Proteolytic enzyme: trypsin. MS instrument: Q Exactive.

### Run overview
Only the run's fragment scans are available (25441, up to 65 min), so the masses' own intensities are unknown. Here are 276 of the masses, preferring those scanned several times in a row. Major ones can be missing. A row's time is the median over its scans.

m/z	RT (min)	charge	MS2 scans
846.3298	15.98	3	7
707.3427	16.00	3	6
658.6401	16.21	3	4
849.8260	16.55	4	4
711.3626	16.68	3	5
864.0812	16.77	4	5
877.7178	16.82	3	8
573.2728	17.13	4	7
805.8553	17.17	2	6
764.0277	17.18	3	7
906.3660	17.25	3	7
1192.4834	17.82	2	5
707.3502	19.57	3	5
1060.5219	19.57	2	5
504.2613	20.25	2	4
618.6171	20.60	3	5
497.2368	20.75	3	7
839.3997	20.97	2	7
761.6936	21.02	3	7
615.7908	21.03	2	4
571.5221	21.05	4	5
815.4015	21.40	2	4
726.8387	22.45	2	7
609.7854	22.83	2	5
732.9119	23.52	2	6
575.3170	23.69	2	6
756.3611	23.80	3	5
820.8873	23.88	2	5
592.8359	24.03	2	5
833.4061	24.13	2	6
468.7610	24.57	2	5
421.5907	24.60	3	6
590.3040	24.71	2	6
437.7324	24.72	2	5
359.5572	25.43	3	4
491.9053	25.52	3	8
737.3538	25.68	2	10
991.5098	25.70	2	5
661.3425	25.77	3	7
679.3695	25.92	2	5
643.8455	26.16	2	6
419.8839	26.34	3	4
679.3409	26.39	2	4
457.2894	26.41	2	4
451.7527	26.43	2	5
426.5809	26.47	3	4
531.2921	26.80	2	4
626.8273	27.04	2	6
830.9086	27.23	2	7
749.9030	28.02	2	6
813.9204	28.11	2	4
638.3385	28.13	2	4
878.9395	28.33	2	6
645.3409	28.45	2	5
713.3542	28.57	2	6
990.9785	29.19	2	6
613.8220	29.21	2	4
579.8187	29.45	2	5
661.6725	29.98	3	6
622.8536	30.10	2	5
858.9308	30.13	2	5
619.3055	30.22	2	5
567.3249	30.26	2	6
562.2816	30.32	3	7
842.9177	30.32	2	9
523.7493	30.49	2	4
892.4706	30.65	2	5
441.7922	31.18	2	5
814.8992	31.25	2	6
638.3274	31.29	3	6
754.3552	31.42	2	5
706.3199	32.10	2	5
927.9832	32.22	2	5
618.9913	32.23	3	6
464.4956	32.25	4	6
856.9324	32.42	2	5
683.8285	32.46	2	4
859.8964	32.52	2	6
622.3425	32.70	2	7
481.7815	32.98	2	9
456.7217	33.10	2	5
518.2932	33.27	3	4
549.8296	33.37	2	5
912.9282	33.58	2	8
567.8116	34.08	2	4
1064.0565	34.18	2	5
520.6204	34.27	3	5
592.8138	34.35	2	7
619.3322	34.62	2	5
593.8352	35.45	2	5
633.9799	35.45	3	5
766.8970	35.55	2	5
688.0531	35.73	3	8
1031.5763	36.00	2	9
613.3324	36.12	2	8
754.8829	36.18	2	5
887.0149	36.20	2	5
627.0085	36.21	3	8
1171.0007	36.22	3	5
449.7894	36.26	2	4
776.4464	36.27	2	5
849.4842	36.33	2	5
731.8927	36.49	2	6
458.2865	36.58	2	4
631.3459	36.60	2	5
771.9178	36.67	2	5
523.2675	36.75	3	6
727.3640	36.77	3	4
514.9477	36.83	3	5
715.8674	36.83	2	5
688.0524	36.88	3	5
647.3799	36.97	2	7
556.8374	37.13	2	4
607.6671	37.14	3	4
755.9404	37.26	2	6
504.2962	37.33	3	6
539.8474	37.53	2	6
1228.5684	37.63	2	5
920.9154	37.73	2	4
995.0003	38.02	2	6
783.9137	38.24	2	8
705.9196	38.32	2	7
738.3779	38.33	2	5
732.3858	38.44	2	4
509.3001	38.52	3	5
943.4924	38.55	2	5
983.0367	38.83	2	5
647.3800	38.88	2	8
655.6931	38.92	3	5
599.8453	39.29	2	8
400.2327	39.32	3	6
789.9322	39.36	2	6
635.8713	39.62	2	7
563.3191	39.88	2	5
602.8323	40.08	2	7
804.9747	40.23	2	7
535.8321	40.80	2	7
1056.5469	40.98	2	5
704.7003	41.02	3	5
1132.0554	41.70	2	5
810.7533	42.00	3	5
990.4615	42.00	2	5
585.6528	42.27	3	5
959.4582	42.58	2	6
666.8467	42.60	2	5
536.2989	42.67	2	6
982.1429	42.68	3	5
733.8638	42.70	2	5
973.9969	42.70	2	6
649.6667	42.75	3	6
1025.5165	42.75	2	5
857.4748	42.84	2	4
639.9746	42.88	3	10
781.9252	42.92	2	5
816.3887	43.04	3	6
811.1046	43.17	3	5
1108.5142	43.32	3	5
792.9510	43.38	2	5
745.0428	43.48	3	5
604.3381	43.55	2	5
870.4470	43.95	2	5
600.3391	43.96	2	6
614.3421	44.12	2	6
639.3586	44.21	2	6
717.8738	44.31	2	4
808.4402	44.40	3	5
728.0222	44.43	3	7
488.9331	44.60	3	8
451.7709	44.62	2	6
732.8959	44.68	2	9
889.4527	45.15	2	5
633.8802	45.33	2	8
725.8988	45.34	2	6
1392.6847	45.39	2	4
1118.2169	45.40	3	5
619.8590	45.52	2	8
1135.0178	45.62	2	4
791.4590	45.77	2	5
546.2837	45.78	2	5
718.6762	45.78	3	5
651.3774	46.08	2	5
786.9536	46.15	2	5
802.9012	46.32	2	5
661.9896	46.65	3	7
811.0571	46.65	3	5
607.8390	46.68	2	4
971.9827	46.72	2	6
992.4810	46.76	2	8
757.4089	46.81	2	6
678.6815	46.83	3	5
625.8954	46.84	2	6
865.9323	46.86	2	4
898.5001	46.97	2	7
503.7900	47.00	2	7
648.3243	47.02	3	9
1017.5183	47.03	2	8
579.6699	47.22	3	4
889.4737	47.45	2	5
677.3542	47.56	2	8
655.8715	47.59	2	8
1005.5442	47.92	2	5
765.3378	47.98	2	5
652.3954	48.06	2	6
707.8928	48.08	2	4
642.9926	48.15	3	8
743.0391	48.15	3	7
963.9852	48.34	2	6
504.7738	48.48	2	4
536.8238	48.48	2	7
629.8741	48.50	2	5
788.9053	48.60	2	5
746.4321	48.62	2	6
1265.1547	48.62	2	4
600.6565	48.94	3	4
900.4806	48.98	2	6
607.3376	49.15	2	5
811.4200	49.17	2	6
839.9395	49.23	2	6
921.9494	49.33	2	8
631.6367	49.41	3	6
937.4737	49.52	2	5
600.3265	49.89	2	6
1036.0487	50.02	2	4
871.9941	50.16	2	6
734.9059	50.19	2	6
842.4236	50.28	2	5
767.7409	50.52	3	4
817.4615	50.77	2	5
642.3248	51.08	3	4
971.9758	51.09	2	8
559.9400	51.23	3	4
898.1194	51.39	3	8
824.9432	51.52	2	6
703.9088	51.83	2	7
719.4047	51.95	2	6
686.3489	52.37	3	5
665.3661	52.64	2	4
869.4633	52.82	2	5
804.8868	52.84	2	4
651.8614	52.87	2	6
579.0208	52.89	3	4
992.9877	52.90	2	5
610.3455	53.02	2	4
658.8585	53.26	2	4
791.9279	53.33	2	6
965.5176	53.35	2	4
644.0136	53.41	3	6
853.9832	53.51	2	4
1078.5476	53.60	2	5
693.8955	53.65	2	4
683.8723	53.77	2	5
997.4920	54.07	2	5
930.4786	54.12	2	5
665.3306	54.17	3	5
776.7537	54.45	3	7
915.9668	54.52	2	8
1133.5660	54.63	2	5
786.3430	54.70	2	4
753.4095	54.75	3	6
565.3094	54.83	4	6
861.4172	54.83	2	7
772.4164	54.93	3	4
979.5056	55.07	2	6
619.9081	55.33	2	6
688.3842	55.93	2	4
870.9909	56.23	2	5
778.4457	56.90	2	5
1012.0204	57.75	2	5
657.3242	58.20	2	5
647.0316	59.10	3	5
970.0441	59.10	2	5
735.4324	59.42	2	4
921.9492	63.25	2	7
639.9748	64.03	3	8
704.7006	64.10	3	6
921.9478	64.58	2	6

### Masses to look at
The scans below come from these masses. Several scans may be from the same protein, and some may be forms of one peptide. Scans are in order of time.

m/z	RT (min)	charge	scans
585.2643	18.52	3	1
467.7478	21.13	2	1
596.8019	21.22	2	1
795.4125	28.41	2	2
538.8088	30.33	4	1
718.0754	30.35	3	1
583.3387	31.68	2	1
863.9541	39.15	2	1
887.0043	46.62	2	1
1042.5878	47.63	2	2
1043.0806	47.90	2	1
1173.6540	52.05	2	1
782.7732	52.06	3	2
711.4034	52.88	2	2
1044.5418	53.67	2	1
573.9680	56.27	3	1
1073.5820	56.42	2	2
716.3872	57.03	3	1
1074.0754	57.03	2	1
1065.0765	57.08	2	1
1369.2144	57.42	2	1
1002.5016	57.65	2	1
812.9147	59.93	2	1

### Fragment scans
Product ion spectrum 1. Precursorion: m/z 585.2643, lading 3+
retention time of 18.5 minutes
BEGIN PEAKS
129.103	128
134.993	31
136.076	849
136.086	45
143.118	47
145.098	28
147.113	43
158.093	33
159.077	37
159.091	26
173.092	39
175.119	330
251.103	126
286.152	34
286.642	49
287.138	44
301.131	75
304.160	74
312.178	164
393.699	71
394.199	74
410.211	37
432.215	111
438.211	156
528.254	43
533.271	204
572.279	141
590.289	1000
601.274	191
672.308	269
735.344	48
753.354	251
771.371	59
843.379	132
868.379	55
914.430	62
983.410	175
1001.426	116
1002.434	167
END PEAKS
Best candidate: ATQHYAVDDYGTQER - 99%
Fragment matches: immonium Y at 136.08 | a2 at 145.10 | y1-NH3 at 158.09 | GT internal at 159.08 | b2 at 173.09 | y1 at 175.12 | y2-H2O at 286.15 | y5-H2O²⁺ at 286.64 | y2-NH3 at 287.14 | HY internal at 301.13 | y2 at 304.16 | y3 at 432.22 | b4 at 438.21 | y4 at 533.27 | y5-H2O at 572.28 | y5 at 590.29 | b5 at 601.27 | b6 at 672.31 | y6-H2O at 735.34 | y6 at 753.35 | b7 at 771.37 | y7 at 868.38 | y8 at 983.41 | b9 at 1001.43

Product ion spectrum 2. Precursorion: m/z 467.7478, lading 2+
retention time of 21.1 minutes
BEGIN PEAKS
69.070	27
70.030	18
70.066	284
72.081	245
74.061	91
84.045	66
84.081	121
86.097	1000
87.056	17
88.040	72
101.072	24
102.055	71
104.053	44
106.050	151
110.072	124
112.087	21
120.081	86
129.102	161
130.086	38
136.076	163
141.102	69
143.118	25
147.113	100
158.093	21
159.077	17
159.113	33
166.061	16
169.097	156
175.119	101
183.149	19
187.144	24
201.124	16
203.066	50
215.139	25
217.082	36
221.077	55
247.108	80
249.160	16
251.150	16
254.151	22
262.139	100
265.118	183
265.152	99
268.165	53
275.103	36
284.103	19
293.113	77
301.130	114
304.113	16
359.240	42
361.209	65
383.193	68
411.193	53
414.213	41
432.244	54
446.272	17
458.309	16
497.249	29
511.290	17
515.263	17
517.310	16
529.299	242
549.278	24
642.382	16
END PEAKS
Best candidate: EYIPAVDK - 99%
Fragment matches: immonium P at 70.07 | immonium V at 72.08 | immonium E-H2O at 84.05 | immonium K-NH3 at 84.08 | immonium L/I at 86.10 | immonium D at 88.04 | a1 at 102.06 | y1-H2O at 129.10 | y1-NH3 at 130.09 | immonium Y at 136.08 | PA-CO internal at 141.10 | y1 at 147.11 | PA internal at 169.10 | y2 at 262.14 | a2 at 265.12 | y5²⁺ at 265.15 | PAV internal at 268.17 | b2-H2O at 275.10 | b2 at 293.11 | y3 at 361.21 | PAVD internal at 383.19 | y4 at 432.24 | y5-H2O at 511.29 | y5 at 529.30 | y6 at 642.38

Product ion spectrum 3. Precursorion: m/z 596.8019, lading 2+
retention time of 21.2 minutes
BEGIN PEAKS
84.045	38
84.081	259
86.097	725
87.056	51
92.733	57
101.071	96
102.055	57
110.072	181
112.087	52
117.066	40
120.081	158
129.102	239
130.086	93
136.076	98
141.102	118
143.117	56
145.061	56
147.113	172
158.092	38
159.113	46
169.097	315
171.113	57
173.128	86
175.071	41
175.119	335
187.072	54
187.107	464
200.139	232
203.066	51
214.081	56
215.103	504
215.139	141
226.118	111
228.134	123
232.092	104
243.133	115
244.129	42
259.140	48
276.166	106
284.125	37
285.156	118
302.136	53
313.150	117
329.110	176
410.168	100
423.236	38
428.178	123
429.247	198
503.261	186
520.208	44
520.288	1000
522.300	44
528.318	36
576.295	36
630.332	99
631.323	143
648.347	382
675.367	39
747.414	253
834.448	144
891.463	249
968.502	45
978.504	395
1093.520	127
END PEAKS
Best candidate: VDSGSVQPFTR - 99%
Fragment matches: immonium Q-NH3 at 84.05 | immonium Q at 101.07 | immonium R-NH3 at 112.09 | SG-CO internal at 117.07 | immonium F at 120.08 | SG internal at 145.06 | y1-NH3 at 158.09 | DS-CO internal at 175.07 | y1 at 175.12 | a2 at 187.11 | VQ-CO internal at 200.14 | DS internal at 203.07 | SGS-H2O internal at 214.08 | b2 at 215.10 | QP internal at 226.12 | VQ internal at 228.13 | SGS internal at 232.09 | GSV internal at 244.13 | y2-NH3 at 259.14 | y2 at 276.17 | b3-H2O at 284.13 | b3 at 302.14 | y3 at 423.24 | b5-H2O at 428.18 | y4-NH3 at 503.26 | y4 at 520.29 | y5-H2O at 630.33 | y5-NH3 at 631.32 | y5 at 648.35 | y6 at 747.41 | y7 at 834.45 | y8 at 891.46 | y9 at 978.50 | y10 at 1093.52

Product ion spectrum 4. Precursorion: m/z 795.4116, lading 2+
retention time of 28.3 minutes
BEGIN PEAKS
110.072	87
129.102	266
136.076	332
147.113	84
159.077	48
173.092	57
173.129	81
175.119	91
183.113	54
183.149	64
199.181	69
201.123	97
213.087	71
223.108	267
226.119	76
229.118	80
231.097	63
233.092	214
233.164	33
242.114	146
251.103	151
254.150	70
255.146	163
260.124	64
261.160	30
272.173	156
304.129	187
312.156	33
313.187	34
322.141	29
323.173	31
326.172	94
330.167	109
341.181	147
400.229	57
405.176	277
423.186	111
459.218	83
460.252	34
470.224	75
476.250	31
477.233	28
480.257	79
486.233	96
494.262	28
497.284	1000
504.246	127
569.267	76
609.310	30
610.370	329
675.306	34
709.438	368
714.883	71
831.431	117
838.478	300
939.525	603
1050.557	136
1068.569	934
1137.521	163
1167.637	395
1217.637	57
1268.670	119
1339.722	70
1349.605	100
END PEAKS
Best candidate: no confident match

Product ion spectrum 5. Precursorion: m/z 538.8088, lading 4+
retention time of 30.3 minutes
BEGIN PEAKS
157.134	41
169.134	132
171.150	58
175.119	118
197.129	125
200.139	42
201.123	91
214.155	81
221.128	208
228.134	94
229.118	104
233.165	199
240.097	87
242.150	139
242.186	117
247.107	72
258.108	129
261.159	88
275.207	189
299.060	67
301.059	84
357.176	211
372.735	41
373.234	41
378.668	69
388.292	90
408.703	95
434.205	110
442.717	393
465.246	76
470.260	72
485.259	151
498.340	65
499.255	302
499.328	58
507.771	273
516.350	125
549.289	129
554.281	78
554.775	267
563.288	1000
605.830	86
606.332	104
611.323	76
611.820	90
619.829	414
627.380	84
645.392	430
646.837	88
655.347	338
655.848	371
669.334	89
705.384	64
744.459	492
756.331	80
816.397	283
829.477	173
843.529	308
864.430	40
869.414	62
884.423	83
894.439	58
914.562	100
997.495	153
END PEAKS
Best candidate: KPVGYSHDIQLAVVEQLKK - 99%
Fragment matches: PV-CO internal at 169.13 | PV internal at 197.13 | DI-CO internal at 201.12 | IQ-CO internal at 214.16 | DI internal at 229.12 | EQ-H2O internal at 240.10 | IQ internal at 242.15 | LK internal at 242.19 | EQ internal at 258.11 | y2 at 275.21 | DIQ internal at 357.18 | y6²⁺ at 372.74 | y3 at 388.29 | b8-NH3²⁺ at 434.21 | b8²⁺ at 442.72 | b13³⁺ at 470.26 | y4-H2O at 498.34 | b9²⁺ at 499.26 | y4-NH3 at 499.33 | y4 at 516.35 | b10-H2O²⁺ at 554.28 | b10-NH3²⁺ at 554.78 | b10²⁺ at 563.29 | b11²⁺ at 619.83 | y5-H2O at 627.38 | y5 at 645.39 | b12-NH3²⁺ at 646.84 | b12²⁺ at 655.35 | b12²⁺ isotope at 655.85 | y6 at 744.46 | y7 at 843.53 | b8 at 884.42 | y8 at 914.56

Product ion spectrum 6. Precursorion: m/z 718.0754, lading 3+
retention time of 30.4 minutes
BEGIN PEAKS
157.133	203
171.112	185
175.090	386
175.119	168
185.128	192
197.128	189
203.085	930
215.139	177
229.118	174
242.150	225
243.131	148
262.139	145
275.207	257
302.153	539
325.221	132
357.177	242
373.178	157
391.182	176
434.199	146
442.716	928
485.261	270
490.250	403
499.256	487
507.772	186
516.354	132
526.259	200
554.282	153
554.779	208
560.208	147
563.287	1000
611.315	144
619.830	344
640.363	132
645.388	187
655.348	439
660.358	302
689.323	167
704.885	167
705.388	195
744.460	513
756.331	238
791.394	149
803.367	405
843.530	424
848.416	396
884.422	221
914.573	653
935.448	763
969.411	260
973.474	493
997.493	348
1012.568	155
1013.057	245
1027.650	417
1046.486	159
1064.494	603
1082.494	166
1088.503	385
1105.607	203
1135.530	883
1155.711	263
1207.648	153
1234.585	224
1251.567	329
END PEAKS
The same neutral mass as scan 5, at another charge and at about the same time. The peaks in common include scan 5's b11²⁺, b12²⁺, y2, y4, y5, y6, y7 and y8.
Best candidate: KPVGYSHDIQLAVVEQLKK - 99%
Fragment matches: LA-CO internal at 157.13 | AV internal at 171.11 | LA internal at 185.13 | PV internal at 197.13 | DI internal at 229.12 | IQ internal at 242.15 | y2 at 275.21 | b3 at 325.22 | DIQ internal at 357.18 | b8-NH3²⁺ at 434.20 | b8²⁺ at 442.72 | b9-H2O²⁺ at 490.25 | b9²⁺ at 499.26 | y4 at 516.35 | b10-H2O²⁺ at 554.28 | b10-NH3²⁺ at 554.78 | b10²⁺ at 563.29 | b11-NH3²⁺ at 611.32 | b11²⁺ at 619.83 | y5 at 645.39 | b12²⁺ at 655.35 | b13²⁺ at 704.89 | b13²⁺ isotope at 705.39 | y6 at 744.46 | y7 at 843.53 | b8 at 884.42 | y8 at 914.57 | b9 at 997.49 | y18²⁺ at 1012.57 | y9 at 1027.65 | y10 at 1155.71

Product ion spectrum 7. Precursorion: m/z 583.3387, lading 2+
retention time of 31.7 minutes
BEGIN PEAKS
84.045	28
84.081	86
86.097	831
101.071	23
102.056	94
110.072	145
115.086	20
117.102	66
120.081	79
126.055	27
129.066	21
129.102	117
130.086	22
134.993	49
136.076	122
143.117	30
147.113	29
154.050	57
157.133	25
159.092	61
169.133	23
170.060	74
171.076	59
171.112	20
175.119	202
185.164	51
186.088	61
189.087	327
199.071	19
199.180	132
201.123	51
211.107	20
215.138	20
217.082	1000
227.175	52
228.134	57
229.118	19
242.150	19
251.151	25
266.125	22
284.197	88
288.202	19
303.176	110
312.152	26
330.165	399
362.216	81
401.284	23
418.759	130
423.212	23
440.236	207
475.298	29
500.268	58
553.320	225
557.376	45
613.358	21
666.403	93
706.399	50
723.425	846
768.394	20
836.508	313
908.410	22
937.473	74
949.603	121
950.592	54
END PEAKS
Best candidate: SELLGLLHQR - 99%
Fragment matches: immonium E-H2O at 84.05 | immonium L/I at 86.10 | immonium Q at 101.07 | immonium E at 102.06 | immonium H at 110.07 | LG-CO internal at 143.12 | LG internal at 171.11 | y1 at 175.12 | a2 at 189.09 | b2-H2O at 199.07 | LL-CO internal at 199.18 | b2 at 217.08 | LL internal at 227.18 | LH internal at 251.15 | HQ internal at 266.13 | LLG internal at 284.20 | y2 at 303.18 | b3-H2O at 312.15 | b3 at 330.17 | y6²⁺ at 362.22 | y7²⁺ at 418.76 | y3-NH3 at 423.21 | y3 at 440.24 | y8²⁺ at 475.30 | b5 at 500.27 | y4 at 553.32 | b6 at 613.36 | y5 at 666.40 | y6-NH3 at 706.40 | y6 at 723.43 | y7 at 836.51

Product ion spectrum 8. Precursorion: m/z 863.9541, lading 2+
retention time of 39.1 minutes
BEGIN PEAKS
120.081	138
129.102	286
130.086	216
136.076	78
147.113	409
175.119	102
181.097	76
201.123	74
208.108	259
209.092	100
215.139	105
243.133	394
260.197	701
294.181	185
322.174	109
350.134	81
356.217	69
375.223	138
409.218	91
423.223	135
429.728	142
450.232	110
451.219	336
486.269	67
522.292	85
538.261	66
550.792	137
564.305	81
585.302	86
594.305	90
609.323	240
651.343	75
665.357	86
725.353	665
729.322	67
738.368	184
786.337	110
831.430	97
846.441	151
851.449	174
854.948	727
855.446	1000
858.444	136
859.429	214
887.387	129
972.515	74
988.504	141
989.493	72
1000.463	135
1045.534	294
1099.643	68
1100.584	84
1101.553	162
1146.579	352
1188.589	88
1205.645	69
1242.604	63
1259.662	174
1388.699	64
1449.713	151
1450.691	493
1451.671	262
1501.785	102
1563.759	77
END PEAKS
Best candidate: QPLELTGHLESFDIK - 99%
Fragment matches: immonium F at 120.08 | y1-H2O at 129.10 | y1-NH3 at 130.09 | y1 at 147.11 | b2-H2O at 208.11 | b2-NH3 at 209.09 | LT internal at 215.14 | LE internal at 243.13 | y2 at 260.20 | b3-NH3 at 322.17 | SFD internal at 350.13 | LEL internal at 356.22 | y3 at 375.22 | LTGH internal at 409.22 | b8-H2O²⁺ at 429.73 | b4-H2O at 450.23 | b4-NH3 at 451.22 | b9-H2O²⁺ at 486.27 | y4 at 522.29 | b10-H2O²⁺ at 550.79 | b5-NH3 at 564.31 | b11-H2O²⁺ at 594.31 | y5 at 609.32 | b13-H2O²⁺ at 725.35 | y6 at 738.37 | y7 at 851.45 | prec-H2O²⁺ at 854.95 | prec-NH3²⁺ at 855.45 | b8-H2O at 858.44 | b8-NH3 at 859.43 | b9-NH3 at 972.52 | y8 at 988.50 | y9 at 1045.53 | b10-NH3 at 1101.55 | y10 at 1146.58 | b11-NH3 at 1188.59 | y11 at 1259.66 | y12 at 1388.70 | b13-H2O at 1449.71 | b13-NH3 at 1450.69 | y13 at 1501.79 | b14-NH3 at 1563.76

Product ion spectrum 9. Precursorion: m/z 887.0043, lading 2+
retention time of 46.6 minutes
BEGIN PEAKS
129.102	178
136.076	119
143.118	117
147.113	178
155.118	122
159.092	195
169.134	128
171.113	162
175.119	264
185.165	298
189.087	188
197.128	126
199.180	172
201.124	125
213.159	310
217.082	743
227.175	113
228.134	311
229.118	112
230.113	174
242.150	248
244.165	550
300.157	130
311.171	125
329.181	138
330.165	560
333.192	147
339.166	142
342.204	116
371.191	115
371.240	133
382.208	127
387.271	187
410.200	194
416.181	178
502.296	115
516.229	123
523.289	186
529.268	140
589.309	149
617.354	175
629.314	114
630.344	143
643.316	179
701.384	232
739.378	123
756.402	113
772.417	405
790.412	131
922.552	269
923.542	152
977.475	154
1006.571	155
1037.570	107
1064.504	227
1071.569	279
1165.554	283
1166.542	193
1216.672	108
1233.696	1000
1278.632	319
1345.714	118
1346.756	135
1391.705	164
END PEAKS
Best candidate: GLAANLPVDGLHIDLVR - 99%
Fragment matches: a2 at 143.12 | b2 at 171.11 | y1 at 175.12 | b3 at 242.15 | IDL internal at 342.20 | y3 at 387.27 | b5-NH3 at 410.20 | y4 at 502.30 | b6-NH3 at 523.29 | y11²⁺ at 617.35 | y8 at 922.55 | y9 at 1037.57 | y11-NH3 at 1216.67 | y11 at 1233.70

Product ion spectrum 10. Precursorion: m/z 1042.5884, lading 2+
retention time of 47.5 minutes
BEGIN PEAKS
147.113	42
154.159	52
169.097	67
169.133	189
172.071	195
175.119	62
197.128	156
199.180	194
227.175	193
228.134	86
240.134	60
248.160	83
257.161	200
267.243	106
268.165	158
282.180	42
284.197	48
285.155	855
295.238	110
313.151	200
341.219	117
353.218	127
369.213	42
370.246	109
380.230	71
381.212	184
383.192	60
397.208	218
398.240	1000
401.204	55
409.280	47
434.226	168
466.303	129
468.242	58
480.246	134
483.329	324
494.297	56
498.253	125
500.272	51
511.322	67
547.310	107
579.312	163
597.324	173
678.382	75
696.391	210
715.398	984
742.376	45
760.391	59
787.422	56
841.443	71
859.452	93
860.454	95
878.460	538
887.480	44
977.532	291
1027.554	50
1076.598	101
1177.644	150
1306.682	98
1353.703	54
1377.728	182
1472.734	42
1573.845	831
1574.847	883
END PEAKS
Best candidate: LINGIPVAETVVYPAIGETK - 99%
Fragment matches: y1 at 147.11 | PA internal at 169.10 | PV-CO internal at 169.13 | NG internal at 172.07 | PV internal at 197.13 | a2 at 199.18 | b2 at 227.18 | IN internal at 228.13 | y2 at 248.16 | GIP internal at 268.17 | PAI internal at 282.18 | ING internal at 285.16 | b3 at 341.22 | a4 at 370.25 | b4-H2O at 380.23 | b4-NH3 at 381.21 | PVAE internal at 397.21 | b4 at 398.24 | VAET internal at 401.20 | y4 at 434.23 | PAIGE internal at 468.24 | a5 at 483.33 | b5-NH3 at 494.30 | PVAET internal at 498.25 | b5 at 511.32 | y5 at 547.31 | PVAETV internal at 597.32 | y7 at 715.40 | y15²⁺ at 787.42 | y8-H2O at 860.45 | y8 at 878.46 | y9 at 977.53 | y10 at 1076.60 | y11 at 1177.64 | y12 at 1306.68 | y13 at 1377.73 | y15 at 1573.85 | y15 isotope at 1574.85

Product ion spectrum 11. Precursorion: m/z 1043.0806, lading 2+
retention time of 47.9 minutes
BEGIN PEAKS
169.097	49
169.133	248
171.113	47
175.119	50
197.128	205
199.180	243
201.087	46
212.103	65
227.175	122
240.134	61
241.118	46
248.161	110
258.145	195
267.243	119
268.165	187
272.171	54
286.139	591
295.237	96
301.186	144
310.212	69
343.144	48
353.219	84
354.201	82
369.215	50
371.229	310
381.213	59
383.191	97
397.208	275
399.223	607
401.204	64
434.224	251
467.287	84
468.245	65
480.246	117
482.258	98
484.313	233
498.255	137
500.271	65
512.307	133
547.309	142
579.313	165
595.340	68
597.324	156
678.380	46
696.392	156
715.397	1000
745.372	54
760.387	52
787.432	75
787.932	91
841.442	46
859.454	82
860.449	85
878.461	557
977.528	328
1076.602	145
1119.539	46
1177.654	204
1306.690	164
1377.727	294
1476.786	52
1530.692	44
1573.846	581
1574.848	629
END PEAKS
Compared with scan 10, this peptide measures about 0.98 Da heavier. The peaks in common include scan 10's y8, y9, y10, y11, y12, y13, y15 and y15²⁺. Moved by the same mass: scan 10's b4 to 399.22, b5 to 512.31.
Best candidate: LIN[+0.9840]GIPVAETVVYPAIGETK - 98%
Fragment matches: PA internal at 169.10 | PV-CO internal at 169.13 | GI internal at 171.11 | PV internal at 197.13 | a2 at 199.18 | AE internal at 201.09 | b2 at 227.18 | y2 at 248.16 | GIP internal at 268.17 | IN[+0.9840]G internal at 286.14 | IPV internal at 310.21 | a4 at 371.23 | b4-H2O at 381.21 | N[+0.9840]GIP internal at 383.19 | PVAE internal at 397.21 | b4 at 399.22 | VAET internal at 401.20 | y4 at 434.22 | PAIGE internal at 468.25 | a5 at 484.31 | PVAET internal at 498.26 | b5 at 512.31 | y5 at 547.31 | PVAETV internal at 597.32 | y7 at 715.40 | y15²⁺ at 787.43 | y15²⁺ isotope at 787.93 | y8-H2O at 860.45 | y8 at 878.46 | y9 at 977.53 | y10 at 1076.60 | y11 at 1177.65 | y12 at 1306.69 | y13 at 1377.73 | y14 at 1476.79 | y15 at 1573.85 | y15 isotope at 1574.85

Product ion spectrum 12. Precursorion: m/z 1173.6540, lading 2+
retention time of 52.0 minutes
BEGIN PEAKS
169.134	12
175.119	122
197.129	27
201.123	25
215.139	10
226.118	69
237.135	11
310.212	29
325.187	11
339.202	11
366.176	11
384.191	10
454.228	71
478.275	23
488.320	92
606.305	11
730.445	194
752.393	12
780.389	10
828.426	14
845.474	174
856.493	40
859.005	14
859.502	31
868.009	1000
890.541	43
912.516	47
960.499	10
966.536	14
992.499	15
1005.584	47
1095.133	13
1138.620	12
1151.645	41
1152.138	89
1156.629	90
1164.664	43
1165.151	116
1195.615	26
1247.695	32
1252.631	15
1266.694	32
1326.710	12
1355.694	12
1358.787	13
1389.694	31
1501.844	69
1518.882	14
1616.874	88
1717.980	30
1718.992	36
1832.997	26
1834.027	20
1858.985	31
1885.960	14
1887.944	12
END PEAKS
Best candidate: GTPQIDPVLLRPVDDLELTVR - 90%
Fragment matches: PV-CO internal at 169.13 | y1 at 175.12 | PV internal at 197.13 | TV internal at 201.12 | LT internal at 215.14 | PQ internal at 226.12 | PVL internal at 310.21 | PQI internal at 339.20 | b4-H2O at 366.18 | b4 at 384.19 | PQID internal at 454.23 | y4 at 488.32 | y6 at 730.45 | y7 at 845.47 | y15-H2O²⁺ at 859.01 | y15-NH3²⁺ at 859.50 | y15²⁺ at 868.01 | y8 at 960.50 | y10-H2O at 1138.62 | y10 at 1156.63 | prec-H2O²⁺ at 1164.66 | prec-NH3²⁺ at 1165.15 | b14 at 1501.84 | b15 at 1616.87 | y15-NH3 at 1717.98 | y15-NH3 isotope at 1718.99 | y16-NH3 at 1833.00 | b17 at 1858.99

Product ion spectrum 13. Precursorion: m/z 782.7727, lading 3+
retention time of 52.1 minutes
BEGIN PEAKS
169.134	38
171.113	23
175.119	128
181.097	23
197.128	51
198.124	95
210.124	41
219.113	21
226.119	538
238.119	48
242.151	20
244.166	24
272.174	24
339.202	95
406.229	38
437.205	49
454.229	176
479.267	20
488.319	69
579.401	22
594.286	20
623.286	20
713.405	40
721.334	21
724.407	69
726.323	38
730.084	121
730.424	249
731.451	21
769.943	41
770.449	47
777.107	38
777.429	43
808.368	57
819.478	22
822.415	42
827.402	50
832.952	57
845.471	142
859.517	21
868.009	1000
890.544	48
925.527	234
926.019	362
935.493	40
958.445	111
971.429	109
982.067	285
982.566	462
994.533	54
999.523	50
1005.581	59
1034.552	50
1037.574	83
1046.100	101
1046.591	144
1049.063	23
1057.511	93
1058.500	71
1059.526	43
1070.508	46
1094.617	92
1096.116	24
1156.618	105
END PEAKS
Same neutral mass as scan 12, in a different charge state and at about the same time. Shared peaks include scan 12's y1, y4, y7, y10 and y15²⁺.
Best candidate: GTPQIDPVLLRPVDDLELTVR - 99%
Fragment matches: y1 at 175.12 | b3-H2O at 238.12 | PQI internal at 339.20 | PQID internal at 454.23 | b5-H2O at 479.27 | y4 at 488.32 | PVLLR internal at 579.40 | b6-H2O at 594.29 | y12²⁺ at 713.41 | y19³⁺ at 730.08 | y19³⁺ isotope at 730.42 | y13²⁺ at 769.94 | y13²⁺ isotope at 770.45 | y14²⁺ at 819.48 | y7 at 845.47 | y15²⁺ at 868.01 | y16²⁺ at 925.53 | y17²⁺ at 982.07 | y17²⁺ isotope at 982.57 | y18-NH3²⁺ at 1037.57 | y18²⁺ at 1046.10 | y19²⁺ at 1094.62 | y10 at 1156.62
Probably mixed in: AVVAHYADMVFAVYSDAESTAK/3 at m/z 782.37, with b2 at 171.11 | y4 at 406.23 | y7 at 721.33 | y8 at 808.37 | b8 at 827.40 | b9 at 958.45 | y9 at 971.43 | b10 at 1057.51

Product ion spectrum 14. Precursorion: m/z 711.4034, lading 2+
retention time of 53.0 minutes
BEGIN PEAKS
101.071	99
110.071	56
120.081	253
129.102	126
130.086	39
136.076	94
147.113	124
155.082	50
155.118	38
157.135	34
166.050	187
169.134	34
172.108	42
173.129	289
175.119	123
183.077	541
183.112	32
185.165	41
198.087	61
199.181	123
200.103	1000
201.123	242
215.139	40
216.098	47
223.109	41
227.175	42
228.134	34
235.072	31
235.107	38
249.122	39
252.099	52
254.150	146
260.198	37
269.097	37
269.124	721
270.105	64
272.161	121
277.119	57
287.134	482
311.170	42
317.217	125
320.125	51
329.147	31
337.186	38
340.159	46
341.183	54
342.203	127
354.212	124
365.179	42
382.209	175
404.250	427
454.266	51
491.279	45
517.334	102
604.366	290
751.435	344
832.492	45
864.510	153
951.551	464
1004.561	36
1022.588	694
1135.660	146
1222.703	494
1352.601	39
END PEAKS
Best candidate: AQSIASIFSLSGLK - 99%
Fragment matches: immonium Q at 101.07 | immonium F at 120.08 | y1-H2O at 129.10 | y1-NH3 at 130.09 | y1 at 147.11 | a2 at 172.11 | SI-CO internal at 173.13 | b2-NH3 at 183.08 | SI-H2O internal at 183.11 | QS-H2O internal at 198.09 | b2 at 200.10 | SI internal at 201.12 | QS internal at 216.10 | FS internal at 235.11 | SIA-H2O internal at 254.15 | y2 at 260.20 | b3-H2O at 269.12 | b3-NH3 at 270.11 | SIA internal at 272.16 | b3 at 287.13 | y3 at 317.22 | b4-H2O at 382.21 | y4 at 404.25 | y5 at 517.33 | y6 at 604.37 | y7 at 751.44 | y8 at 864.51 | y9 at 951.55 | y10 at 1022.59 | y12 at 1222.70

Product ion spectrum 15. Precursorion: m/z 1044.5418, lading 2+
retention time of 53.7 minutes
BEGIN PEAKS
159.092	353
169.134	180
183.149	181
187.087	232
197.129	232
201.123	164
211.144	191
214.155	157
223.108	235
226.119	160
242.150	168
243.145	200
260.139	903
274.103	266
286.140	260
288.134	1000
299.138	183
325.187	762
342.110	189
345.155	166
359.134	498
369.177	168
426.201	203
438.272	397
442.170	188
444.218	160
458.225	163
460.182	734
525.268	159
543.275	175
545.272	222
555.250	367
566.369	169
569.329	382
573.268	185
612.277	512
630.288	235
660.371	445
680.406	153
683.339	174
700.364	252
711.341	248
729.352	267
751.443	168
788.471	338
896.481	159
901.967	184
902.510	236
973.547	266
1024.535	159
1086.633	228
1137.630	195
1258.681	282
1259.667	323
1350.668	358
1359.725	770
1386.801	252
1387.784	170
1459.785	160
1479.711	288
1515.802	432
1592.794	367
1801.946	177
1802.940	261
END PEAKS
Best candidate: TWGDLGVTGDLANKPVQLFG - 99%
Fragment matches: immonium W at 159.09 | PV-CO internal at 169.13 | PV internal at 197.13 | VT internal at 201.12 | QL-CO internal at 214.16 | y2 at 223.11 | QL internal at 242.15 | NK internal at 243.15 | a2 at 260.14 | TGD internal at 274.10 | GDL internal at 286.14 | b2 at 288.13 | PVQ internal at 325.19 | b3 at 345.16 | WGD internal at 359.13 | PVQL internal at 438.27 | b4-H2O at 442.17 | b4 at 460.18 | a5 at 545.27 | b5-H2O at 555.25 | b5 at 573.27 | b6-H2O at 612.28 | b6 at 630.29 | y6 at 660.37 | b7-H2O at 711.34 | b7 at 729.35 | y7 at 788.47 | y8 at 902.51 | y9 at 973.55 | y10 at 1086.63 | y12 at 1258.68 | y13 at 1359.73

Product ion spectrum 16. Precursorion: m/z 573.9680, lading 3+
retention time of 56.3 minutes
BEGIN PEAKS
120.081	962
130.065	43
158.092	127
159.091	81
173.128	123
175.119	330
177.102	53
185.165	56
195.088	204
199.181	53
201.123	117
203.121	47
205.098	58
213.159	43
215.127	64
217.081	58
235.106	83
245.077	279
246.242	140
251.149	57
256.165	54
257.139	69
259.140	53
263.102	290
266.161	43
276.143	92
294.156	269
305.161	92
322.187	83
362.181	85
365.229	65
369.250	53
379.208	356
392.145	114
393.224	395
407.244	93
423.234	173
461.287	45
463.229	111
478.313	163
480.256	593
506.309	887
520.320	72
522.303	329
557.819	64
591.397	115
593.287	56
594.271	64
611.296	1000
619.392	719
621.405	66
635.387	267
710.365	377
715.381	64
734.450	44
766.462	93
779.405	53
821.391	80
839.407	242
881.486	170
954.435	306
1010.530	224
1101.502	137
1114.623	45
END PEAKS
Best candidate: HGVVLIFDEVMTGFR - 99%
Fragment matches: immonium F at 120.08 | y1-NH3 at 158.09 | y1 at 175.12 | GF-CO internal at 177.10 | VL-CO internal at 185.17 | b2 at 195.09 | GF internal at 205.10 | VL internal at 213.16 | DE-CO internal at 217.08 | FD-CO internal at 235.11 | DE internal at 245.08 | GVV internal at 256.17 | FD internal at 263.10 | a3 at 266.16 | b3-H2O at 276.14 | b3 at 294.16 | y2-NH3 at 305.16 | y2 at 322.19 | y3-NH3 at 362.18 | a4 at 365.23 | GVVL internal at 369.25 | y3 at 379.21 | FDE internal at 392.15 | b4 at 393.22 | y4-NH3 at 463.23 | a5 at 478.31 | y4 at 480.26 | b5 at 506.31 | a6 at 591.40 | y5-H2O at 593.29 | y5-NH3 at 594.27 | y5 at 611.30 | b6 at 619.39 | y6 at 710.37 | b7 at 766.46 | y7-H2O at 821.39 | y7 at 839.41 | b8 at 881.49 | y8 at 954.44 | b9 at 1010.53 | y9 at 1101.50

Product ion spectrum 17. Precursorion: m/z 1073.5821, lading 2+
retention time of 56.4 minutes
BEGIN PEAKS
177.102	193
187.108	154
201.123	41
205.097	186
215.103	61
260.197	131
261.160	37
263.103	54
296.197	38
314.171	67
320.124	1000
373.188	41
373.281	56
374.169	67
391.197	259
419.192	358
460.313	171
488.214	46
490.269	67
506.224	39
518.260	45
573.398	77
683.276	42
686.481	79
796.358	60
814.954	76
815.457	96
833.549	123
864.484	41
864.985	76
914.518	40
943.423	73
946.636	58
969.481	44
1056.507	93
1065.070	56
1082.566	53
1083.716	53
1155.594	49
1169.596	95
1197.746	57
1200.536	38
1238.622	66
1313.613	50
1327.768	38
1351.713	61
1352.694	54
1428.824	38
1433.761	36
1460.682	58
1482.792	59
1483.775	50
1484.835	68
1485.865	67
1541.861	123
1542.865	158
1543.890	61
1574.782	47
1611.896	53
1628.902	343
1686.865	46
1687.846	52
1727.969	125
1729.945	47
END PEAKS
Best candidate: GFDVVSGGTENHLFLLSLIK - 99%
Fragment matches: a2 at 177.10 | VS internal at 187.11 | LS internal at 201.12 | b2 at 205.10 | DV internal at 215.10 | y2 at 260.20 | LF internal at 261.16 | FD internal at 263.10 | DVV internal at 314.17 | b3 at 320.12 | y3 at 373.28 | a4 at 391.20 | b4 at 419.19 | y4 at 460.31 | a5 at 490.27 | b5 at 518.26 | y5 at 573.40 | y6 at 686.48 | y15²⁺ at 814.95 | y15²⁺ isotope at 815.46 | y7 at 833.55 | y16²⁺ at 864.48 | y16²⁺ isotope at 864.99 | y8 at 946.64 | prec-NH3²⁺ at 1065.07 | y10 at 1197.75 | b12 at 1200.54 | b13 at 1313.61 | b14 at 1460.68 | y13 at 1484.84 | y14 at 1541.86 | y14 isotope at 1542.87 | y15 at 1628.90 | y16 at 1727.97

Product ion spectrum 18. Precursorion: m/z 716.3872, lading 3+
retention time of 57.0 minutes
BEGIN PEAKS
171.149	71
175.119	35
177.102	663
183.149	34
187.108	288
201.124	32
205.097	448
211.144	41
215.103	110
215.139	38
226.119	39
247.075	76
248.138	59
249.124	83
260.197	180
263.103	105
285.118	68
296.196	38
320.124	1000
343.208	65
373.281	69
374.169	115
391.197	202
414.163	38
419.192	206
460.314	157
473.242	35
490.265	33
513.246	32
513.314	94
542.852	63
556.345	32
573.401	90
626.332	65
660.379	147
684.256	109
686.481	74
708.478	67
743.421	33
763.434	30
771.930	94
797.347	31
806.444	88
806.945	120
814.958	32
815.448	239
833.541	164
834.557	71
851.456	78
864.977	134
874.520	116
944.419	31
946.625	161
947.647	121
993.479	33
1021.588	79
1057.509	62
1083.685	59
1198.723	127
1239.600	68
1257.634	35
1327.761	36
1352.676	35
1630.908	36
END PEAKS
Against scan 17, this peptide measures about 0.99 Da heavier. Shared peaks include scan 17's b4, y2, y3, y4, y5, y6, y7 and y8. Moved by the same mass, divided by the ion's charge: scan 17's y10 to 1198.72, y15²⁺ to 815.45, y16²⁺ to 864.98.
Best candidate: GFDVVSGGTEN[+0.9840]HLFLLSLIK - 98%
Fragment matches: a2 at 177.10 | VS internal at 187.11 | LS internal at 201.12 | b2 at 205.10 | DV internal at 215.10 | y2 at 260.20 | FD internal at 263.10 | b3 at 320.12 | y3 at 373.28 | a4 at 391.20 | b4 at 419.19 | y4 at 460.31 | N[+0.9840]HLF internal at 513.25 | y5 at 573.40 | y6 at 686.48 | y13²⁺ at 743.42 | y14²⁺ at 771.93 | y15-H2O²⁺ at 806.44 | y15-H2O²⁺ isotope at 806.95 | y15²⁺ at 815.45 | y7 at 833.54 | y16²⁺ at 864.98 | y8 at 946.63 | y9 at 1083.69 | y10 at 1198.72 | y11 at 1327.76

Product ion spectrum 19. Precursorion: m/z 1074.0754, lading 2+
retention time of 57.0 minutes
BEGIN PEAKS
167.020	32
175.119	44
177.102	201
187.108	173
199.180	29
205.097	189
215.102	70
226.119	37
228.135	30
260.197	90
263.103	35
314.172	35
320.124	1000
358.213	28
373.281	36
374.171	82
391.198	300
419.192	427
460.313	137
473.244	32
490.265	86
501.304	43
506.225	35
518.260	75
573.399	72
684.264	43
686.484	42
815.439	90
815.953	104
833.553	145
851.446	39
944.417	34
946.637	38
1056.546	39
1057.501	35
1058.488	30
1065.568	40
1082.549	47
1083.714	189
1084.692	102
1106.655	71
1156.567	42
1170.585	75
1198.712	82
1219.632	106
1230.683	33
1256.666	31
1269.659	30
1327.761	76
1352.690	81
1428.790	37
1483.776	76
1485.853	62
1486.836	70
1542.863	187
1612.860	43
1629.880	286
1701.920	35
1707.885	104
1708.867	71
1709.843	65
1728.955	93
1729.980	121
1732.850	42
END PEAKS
The same neutral mass as scan 18, in a different charge state and at about the same time. Recurring here: scan 18's y4, y5, y6, y7, y8, y10, y11 and y15²⁺.
Best candidate: GFDVVSGGTEN[+0.9840]HLFLLSLIK - 80%
Fragment matches: a2 at 177.10 | VS internal at 187.11 | b2 at 205.10 | DV internal at 215.10 | y2 at 260.20 | FD internal at 263.10 | DVV internal at 314.17 | b3 at 320.12 | y3 at 373.28 | a4 at 391.20 | b4 at 419.19 | y4 at 460.31 | a5 at 490.27 | b5 at 518.26 | y5 at 573.40 | y6 at 686.48 | y15²⁺ at 815.44 | y7 at 833.55 | y8 at 946.64 | prec-NH3²⁺ at 1065.57 | y9 at 1083.71 | y10 at 1198.71 | y11 at 1327.76 | y12 at 1428.79 | y13 at 1485.85 | y14 at 1542.86 | y15-NH3 at 1612.86 | y15 at 1629.88 | y16 at 1728.96

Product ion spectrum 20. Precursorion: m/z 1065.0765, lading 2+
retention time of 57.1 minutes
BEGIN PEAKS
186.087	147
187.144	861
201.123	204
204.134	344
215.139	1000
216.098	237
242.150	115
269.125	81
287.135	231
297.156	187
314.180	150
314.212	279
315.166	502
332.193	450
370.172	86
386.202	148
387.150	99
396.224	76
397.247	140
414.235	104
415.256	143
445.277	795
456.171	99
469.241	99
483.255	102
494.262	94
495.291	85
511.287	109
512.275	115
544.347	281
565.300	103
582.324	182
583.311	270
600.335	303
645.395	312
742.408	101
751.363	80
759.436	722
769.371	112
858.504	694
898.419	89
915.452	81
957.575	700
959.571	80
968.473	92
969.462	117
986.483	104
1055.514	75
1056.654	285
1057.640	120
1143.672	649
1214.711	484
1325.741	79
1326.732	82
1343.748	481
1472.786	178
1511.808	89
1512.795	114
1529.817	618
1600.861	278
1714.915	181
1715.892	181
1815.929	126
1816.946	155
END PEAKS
Best candidate: TIVTNAGEEASVVVNNVLN[+0.9840]GK - 30%; else TIVTNAGEEASVVVNNVLNGK picked at isotope +1 - 30%; else TIVTNAGEEASVVVNN[+0.9840]VLNGK - 15%; else TIVTNAGEEASVVVN[+0.9840]NVLNGK - 10%
Fragment matches (best match): a2 at 187.14 | y2 at 204.13 | b2 at 215.14 | TNA-H2O internal at 269.13 | TNA internal at 287.14 | VTN-H2O internal at 297.16 | b3 at 314.21 | VTN internal at 315.17 | VTNA internal at 386.20 | AGEE internal at 387.15 | b4-H2O at 397.25 | y4-H2O at 414.24 | b4 at 415.26 | b5-H2O at 511.29 | b5-NH3 at 512.28 | b6-H2O at 582.32 | b6-NH3 at 583.31 | b6 at 600.34 | b8-NH3 at 769.37 | b9-NH3 at 898.42 | b9 at 915.45 | b10-H2O at 968.47 | b10-NH3 at 969.46 | b10 at 986.48 | b11-H2O at 1055.51 | y14 at 1472.79 | y18 at 1815.93 | y18 isotope at 1816.95

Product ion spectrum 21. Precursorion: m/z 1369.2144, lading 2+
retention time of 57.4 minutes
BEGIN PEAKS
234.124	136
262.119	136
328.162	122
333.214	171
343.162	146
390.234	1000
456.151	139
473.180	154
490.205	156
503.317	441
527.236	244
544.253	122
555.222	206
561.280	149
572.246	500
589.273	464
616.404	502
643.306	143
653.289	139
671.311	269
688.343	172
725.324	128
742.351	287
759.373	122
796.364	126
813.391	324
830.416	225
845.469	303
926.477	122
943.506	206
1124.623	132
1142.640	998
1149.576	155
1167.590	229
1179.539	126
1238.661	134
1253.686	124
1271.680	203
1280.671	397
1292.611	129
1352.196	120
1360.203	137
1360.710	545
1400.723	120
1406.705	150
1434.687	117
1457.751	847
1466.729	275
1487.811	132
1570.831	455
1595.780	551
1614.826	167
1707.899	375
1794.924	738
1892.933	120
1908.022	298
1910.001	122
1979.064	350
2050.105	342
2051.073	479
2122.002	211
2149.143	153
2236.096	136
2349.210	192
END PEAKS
Best candidate: NFGGNVVAAISHLGEEPSINDLIGSVK - 99%
Fragment matches: a2 at 234.12 | b2 at 262.12 | GGNV internal at 328.16 | y3 at 333.21 | IND internal at 343.16 | y4 at 390.23 | b5-NH3 at 473.18 | b5 at 490.21 | y5 at 503.32 | a6 at 561.28 | b6-NH3 at 572.25 | b6 at 589.27 | y6 at 616.40 | b7-NH3 at 671.31 | b7 at 688.34 | b8-NH3 at 742.35 | b8 at 759.37 | b9-NH3 at 813.39 | b9 at 830.42 | y8 at 845.47 | b10-NH3 at 926.48 | b10 at 943.51 | y22²⁺ at 1124.62 | y11 at 1142.64 | b12-H2O at 1149.58 | b12 at 1167.59 | y25²⁺ at 1238.66 | y12-H2O at 1253.69 | y12 at 1271.68 | b13 at 1280.67 | prec-H2O²⁺ at 1360.20 | prec-NH3²⁺ at 1360.71 | y13 at 1400.72 | y14 at 1457.75 | b15 at 1466.73 | y15 at 1570.83 | b16 at 1595.78 | y16 at 1707.90 | y17 at 1794.92 | b19 at 1892.93 | y18 at 1908.02 | y19 at 1979.06 | y20 at 2050.11 | b21 at 2122.00 | y21 at 2149.14

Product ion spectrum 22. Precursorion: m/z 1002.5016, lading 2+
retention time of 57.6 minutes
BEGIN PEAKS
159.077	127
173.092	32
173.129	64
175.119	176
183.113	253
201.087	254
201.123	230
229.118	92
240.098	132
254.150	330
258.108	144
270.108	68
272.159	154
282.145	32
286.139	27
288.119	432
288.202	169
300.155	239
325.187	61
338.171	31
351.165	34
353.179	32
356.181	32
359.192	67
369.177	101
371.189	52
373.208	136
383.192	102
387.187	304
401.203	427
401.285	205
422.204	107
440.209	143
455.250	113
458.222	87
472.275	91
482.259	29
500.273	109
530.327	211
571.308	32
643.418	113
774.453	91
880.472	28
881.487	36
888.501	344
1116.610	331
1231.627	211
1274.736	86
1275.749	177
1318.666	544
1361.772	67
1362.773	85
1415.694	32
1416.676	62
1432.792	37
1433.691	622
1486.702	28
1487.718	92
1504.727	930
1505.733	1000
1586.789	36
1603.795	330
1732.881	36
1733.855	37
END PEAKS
Best candidate: LSAEVADSDLDNMLEILR - 99%
Fragment matches: SA internal at 159.08 | AE-CO internal at 173.09 | a2 at 173.13 | y1 at 175.12 | b2-H2O at 183.11 | AE internal at 201.09 | b2 at 201.12 | EV internal at 229.12 | b3-H2O at 254.15 | SAE-H2O internal at 270.11 | b3 at 272.16 | AEV-H2O internal at 282.15 | VAD internal at 286.14 | SAE internal at 288.12 | y2 at 288.20 | AEV internal at 300.16 | a4 at 373.21 | b4-H2O at 383.19 | SAEV internal at 387.19 | b4 at 401.20 | y3 at 401.29 | a5 at 472.28 | b5-H2O at 482.26 | b5 at 500.27 | y4 at 530.33 | b6 at 571.31 | y5 at 643.42 | y6 at 774.45 | y7 at 888.50 | y9 at 1116.61 | y10 at 1231.63 | y11 at 1318.67 | y12-H2O at 1415.69 | y12-NH3 at 1416.68 | y12 at 1433.69 | y13-H2O at 1486.70 | y13-NH3 at 1487.72 | y13 at 1504.73 | y13 isotope at 1505.73 | y14-NH3 at 1586.79 | y14 at 1603.80
Probably mixed in: EQLSLASPALLSLYEQLK/2 at m/z 1002.06, with b2 at 258.11 | b3 at 371.19 | b4 at 458.22 | y7 at 880.47 | y11 at 1274.74 | y12 at 1361.77

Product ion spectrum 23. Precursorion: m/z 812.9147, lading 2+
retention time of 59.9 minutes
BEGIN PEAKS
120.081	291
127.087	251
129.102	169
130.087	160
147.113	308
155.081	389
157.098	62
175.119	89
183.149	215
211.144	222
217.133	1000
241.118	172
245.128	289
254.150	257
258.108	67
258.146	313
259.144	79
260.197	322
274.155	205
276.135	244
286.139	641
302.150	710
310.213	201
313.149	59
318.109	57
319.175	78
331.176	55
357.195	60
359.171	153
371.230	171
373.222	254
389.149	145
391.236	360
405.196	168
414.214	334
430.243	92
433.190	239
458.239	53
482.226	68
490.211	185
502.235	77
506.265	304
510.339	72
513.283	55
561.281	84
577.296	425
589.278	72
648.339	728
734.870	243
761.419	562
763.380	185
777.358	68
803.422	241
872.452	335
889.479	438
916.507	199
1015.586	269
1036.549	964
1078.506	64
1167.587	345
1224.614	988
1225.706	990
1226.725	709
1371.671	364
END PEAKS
Best candidate: VGPFGMFQIAADMLK - 99%
Fragment matches: immonium F at 120.08 | GP-CO internal at 127.09 | a2 at 129.10 | y1-NH3 at 130.09 | y1 at 147.11 | GP internal at 155.08 | b2 at 157.10 | PF-CO internal at 217.13 | PF internal at 245.13 | b3 at 254.15 | AAD internal at 258.11 | y2 at 260.20 | FQ internal at 276.14 | GPF internal at 302.15 | ADM internal at 318.11 | GPFG internal at 359.17 | AADM internal at 389.15 | y3 at 391.24 | a5 at 430.24 | PFGM internal at 433.19 | b5 at 458.24 | y4 at 506.27 | y5 at 577.30 | b6 at 589.28 | y6 at 648.34 | y13²⁺ at 734.87 | y7 at 761.42 | y14²⁺ at 763.38 | y8-NH3 at 872.45 | y8 at 889.48 | y9 at 1036.55 | y10 at 1167.59 | y11 at 1224.61 | y12 at 1371.67

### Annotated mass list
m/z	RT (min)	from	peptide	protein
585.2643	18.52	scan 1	ATQHYAVDDYGTQER	-
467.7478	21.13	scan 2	EYIPAVDK	fusA
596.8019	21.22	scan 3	VDSGSVQPFTR	-
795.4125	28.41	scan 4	not assigned	-
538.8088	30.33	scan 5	KPVGYSHDIQLAVVEQLKK	-
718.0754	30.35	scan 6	KPVGYSHDIQLAVVEQLKK	-
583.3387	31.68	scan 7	SELLGLLHQR	-
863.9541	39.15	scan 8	QPLELTGHLESFDIK	-
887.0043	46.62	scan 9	GLAANLPVDGLHIDLVR	-
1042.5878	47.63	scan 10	LINGIPVAETVVYPAIGETK	-
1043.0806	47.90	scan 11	LIN[+0.9840]GIPVAETVVYPAIGETK	-
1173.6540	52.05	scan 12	GTPQIDPVLLRPVDDLELTVR	-
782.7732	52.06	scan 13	GTPQIDPVLLRPVDDLELTVR	-
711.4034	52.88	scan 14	AQSIASIFSLSGLK	-
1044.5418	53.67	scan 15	TWGDLGVTGDLANKPVQLFG	-
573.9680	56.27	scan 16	HGVVLIFDEVMTGFR	-
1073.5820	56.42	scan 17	GFDVVSGGTENHLFLLSLIK	-
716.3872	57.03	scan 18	GFDVVSGGTEN[+0.9840]HLFLLSLIK	-
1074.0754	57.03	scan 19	GFDVVSGGTEN[+0.9840]HLFLLSLIK (uncertain)	-
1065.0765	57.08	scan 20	TIVTNAGEEASVVVNNVLN[+0.9840]GK (uncertain)	-
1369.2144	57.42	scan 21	NFGGNVVAAISHLGEEPSINDLIGSVK	-
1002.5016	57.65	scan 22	LSAEVADSDLDNMLEILR	-
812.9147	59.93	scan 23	VGPFGMFQIAADMLK	-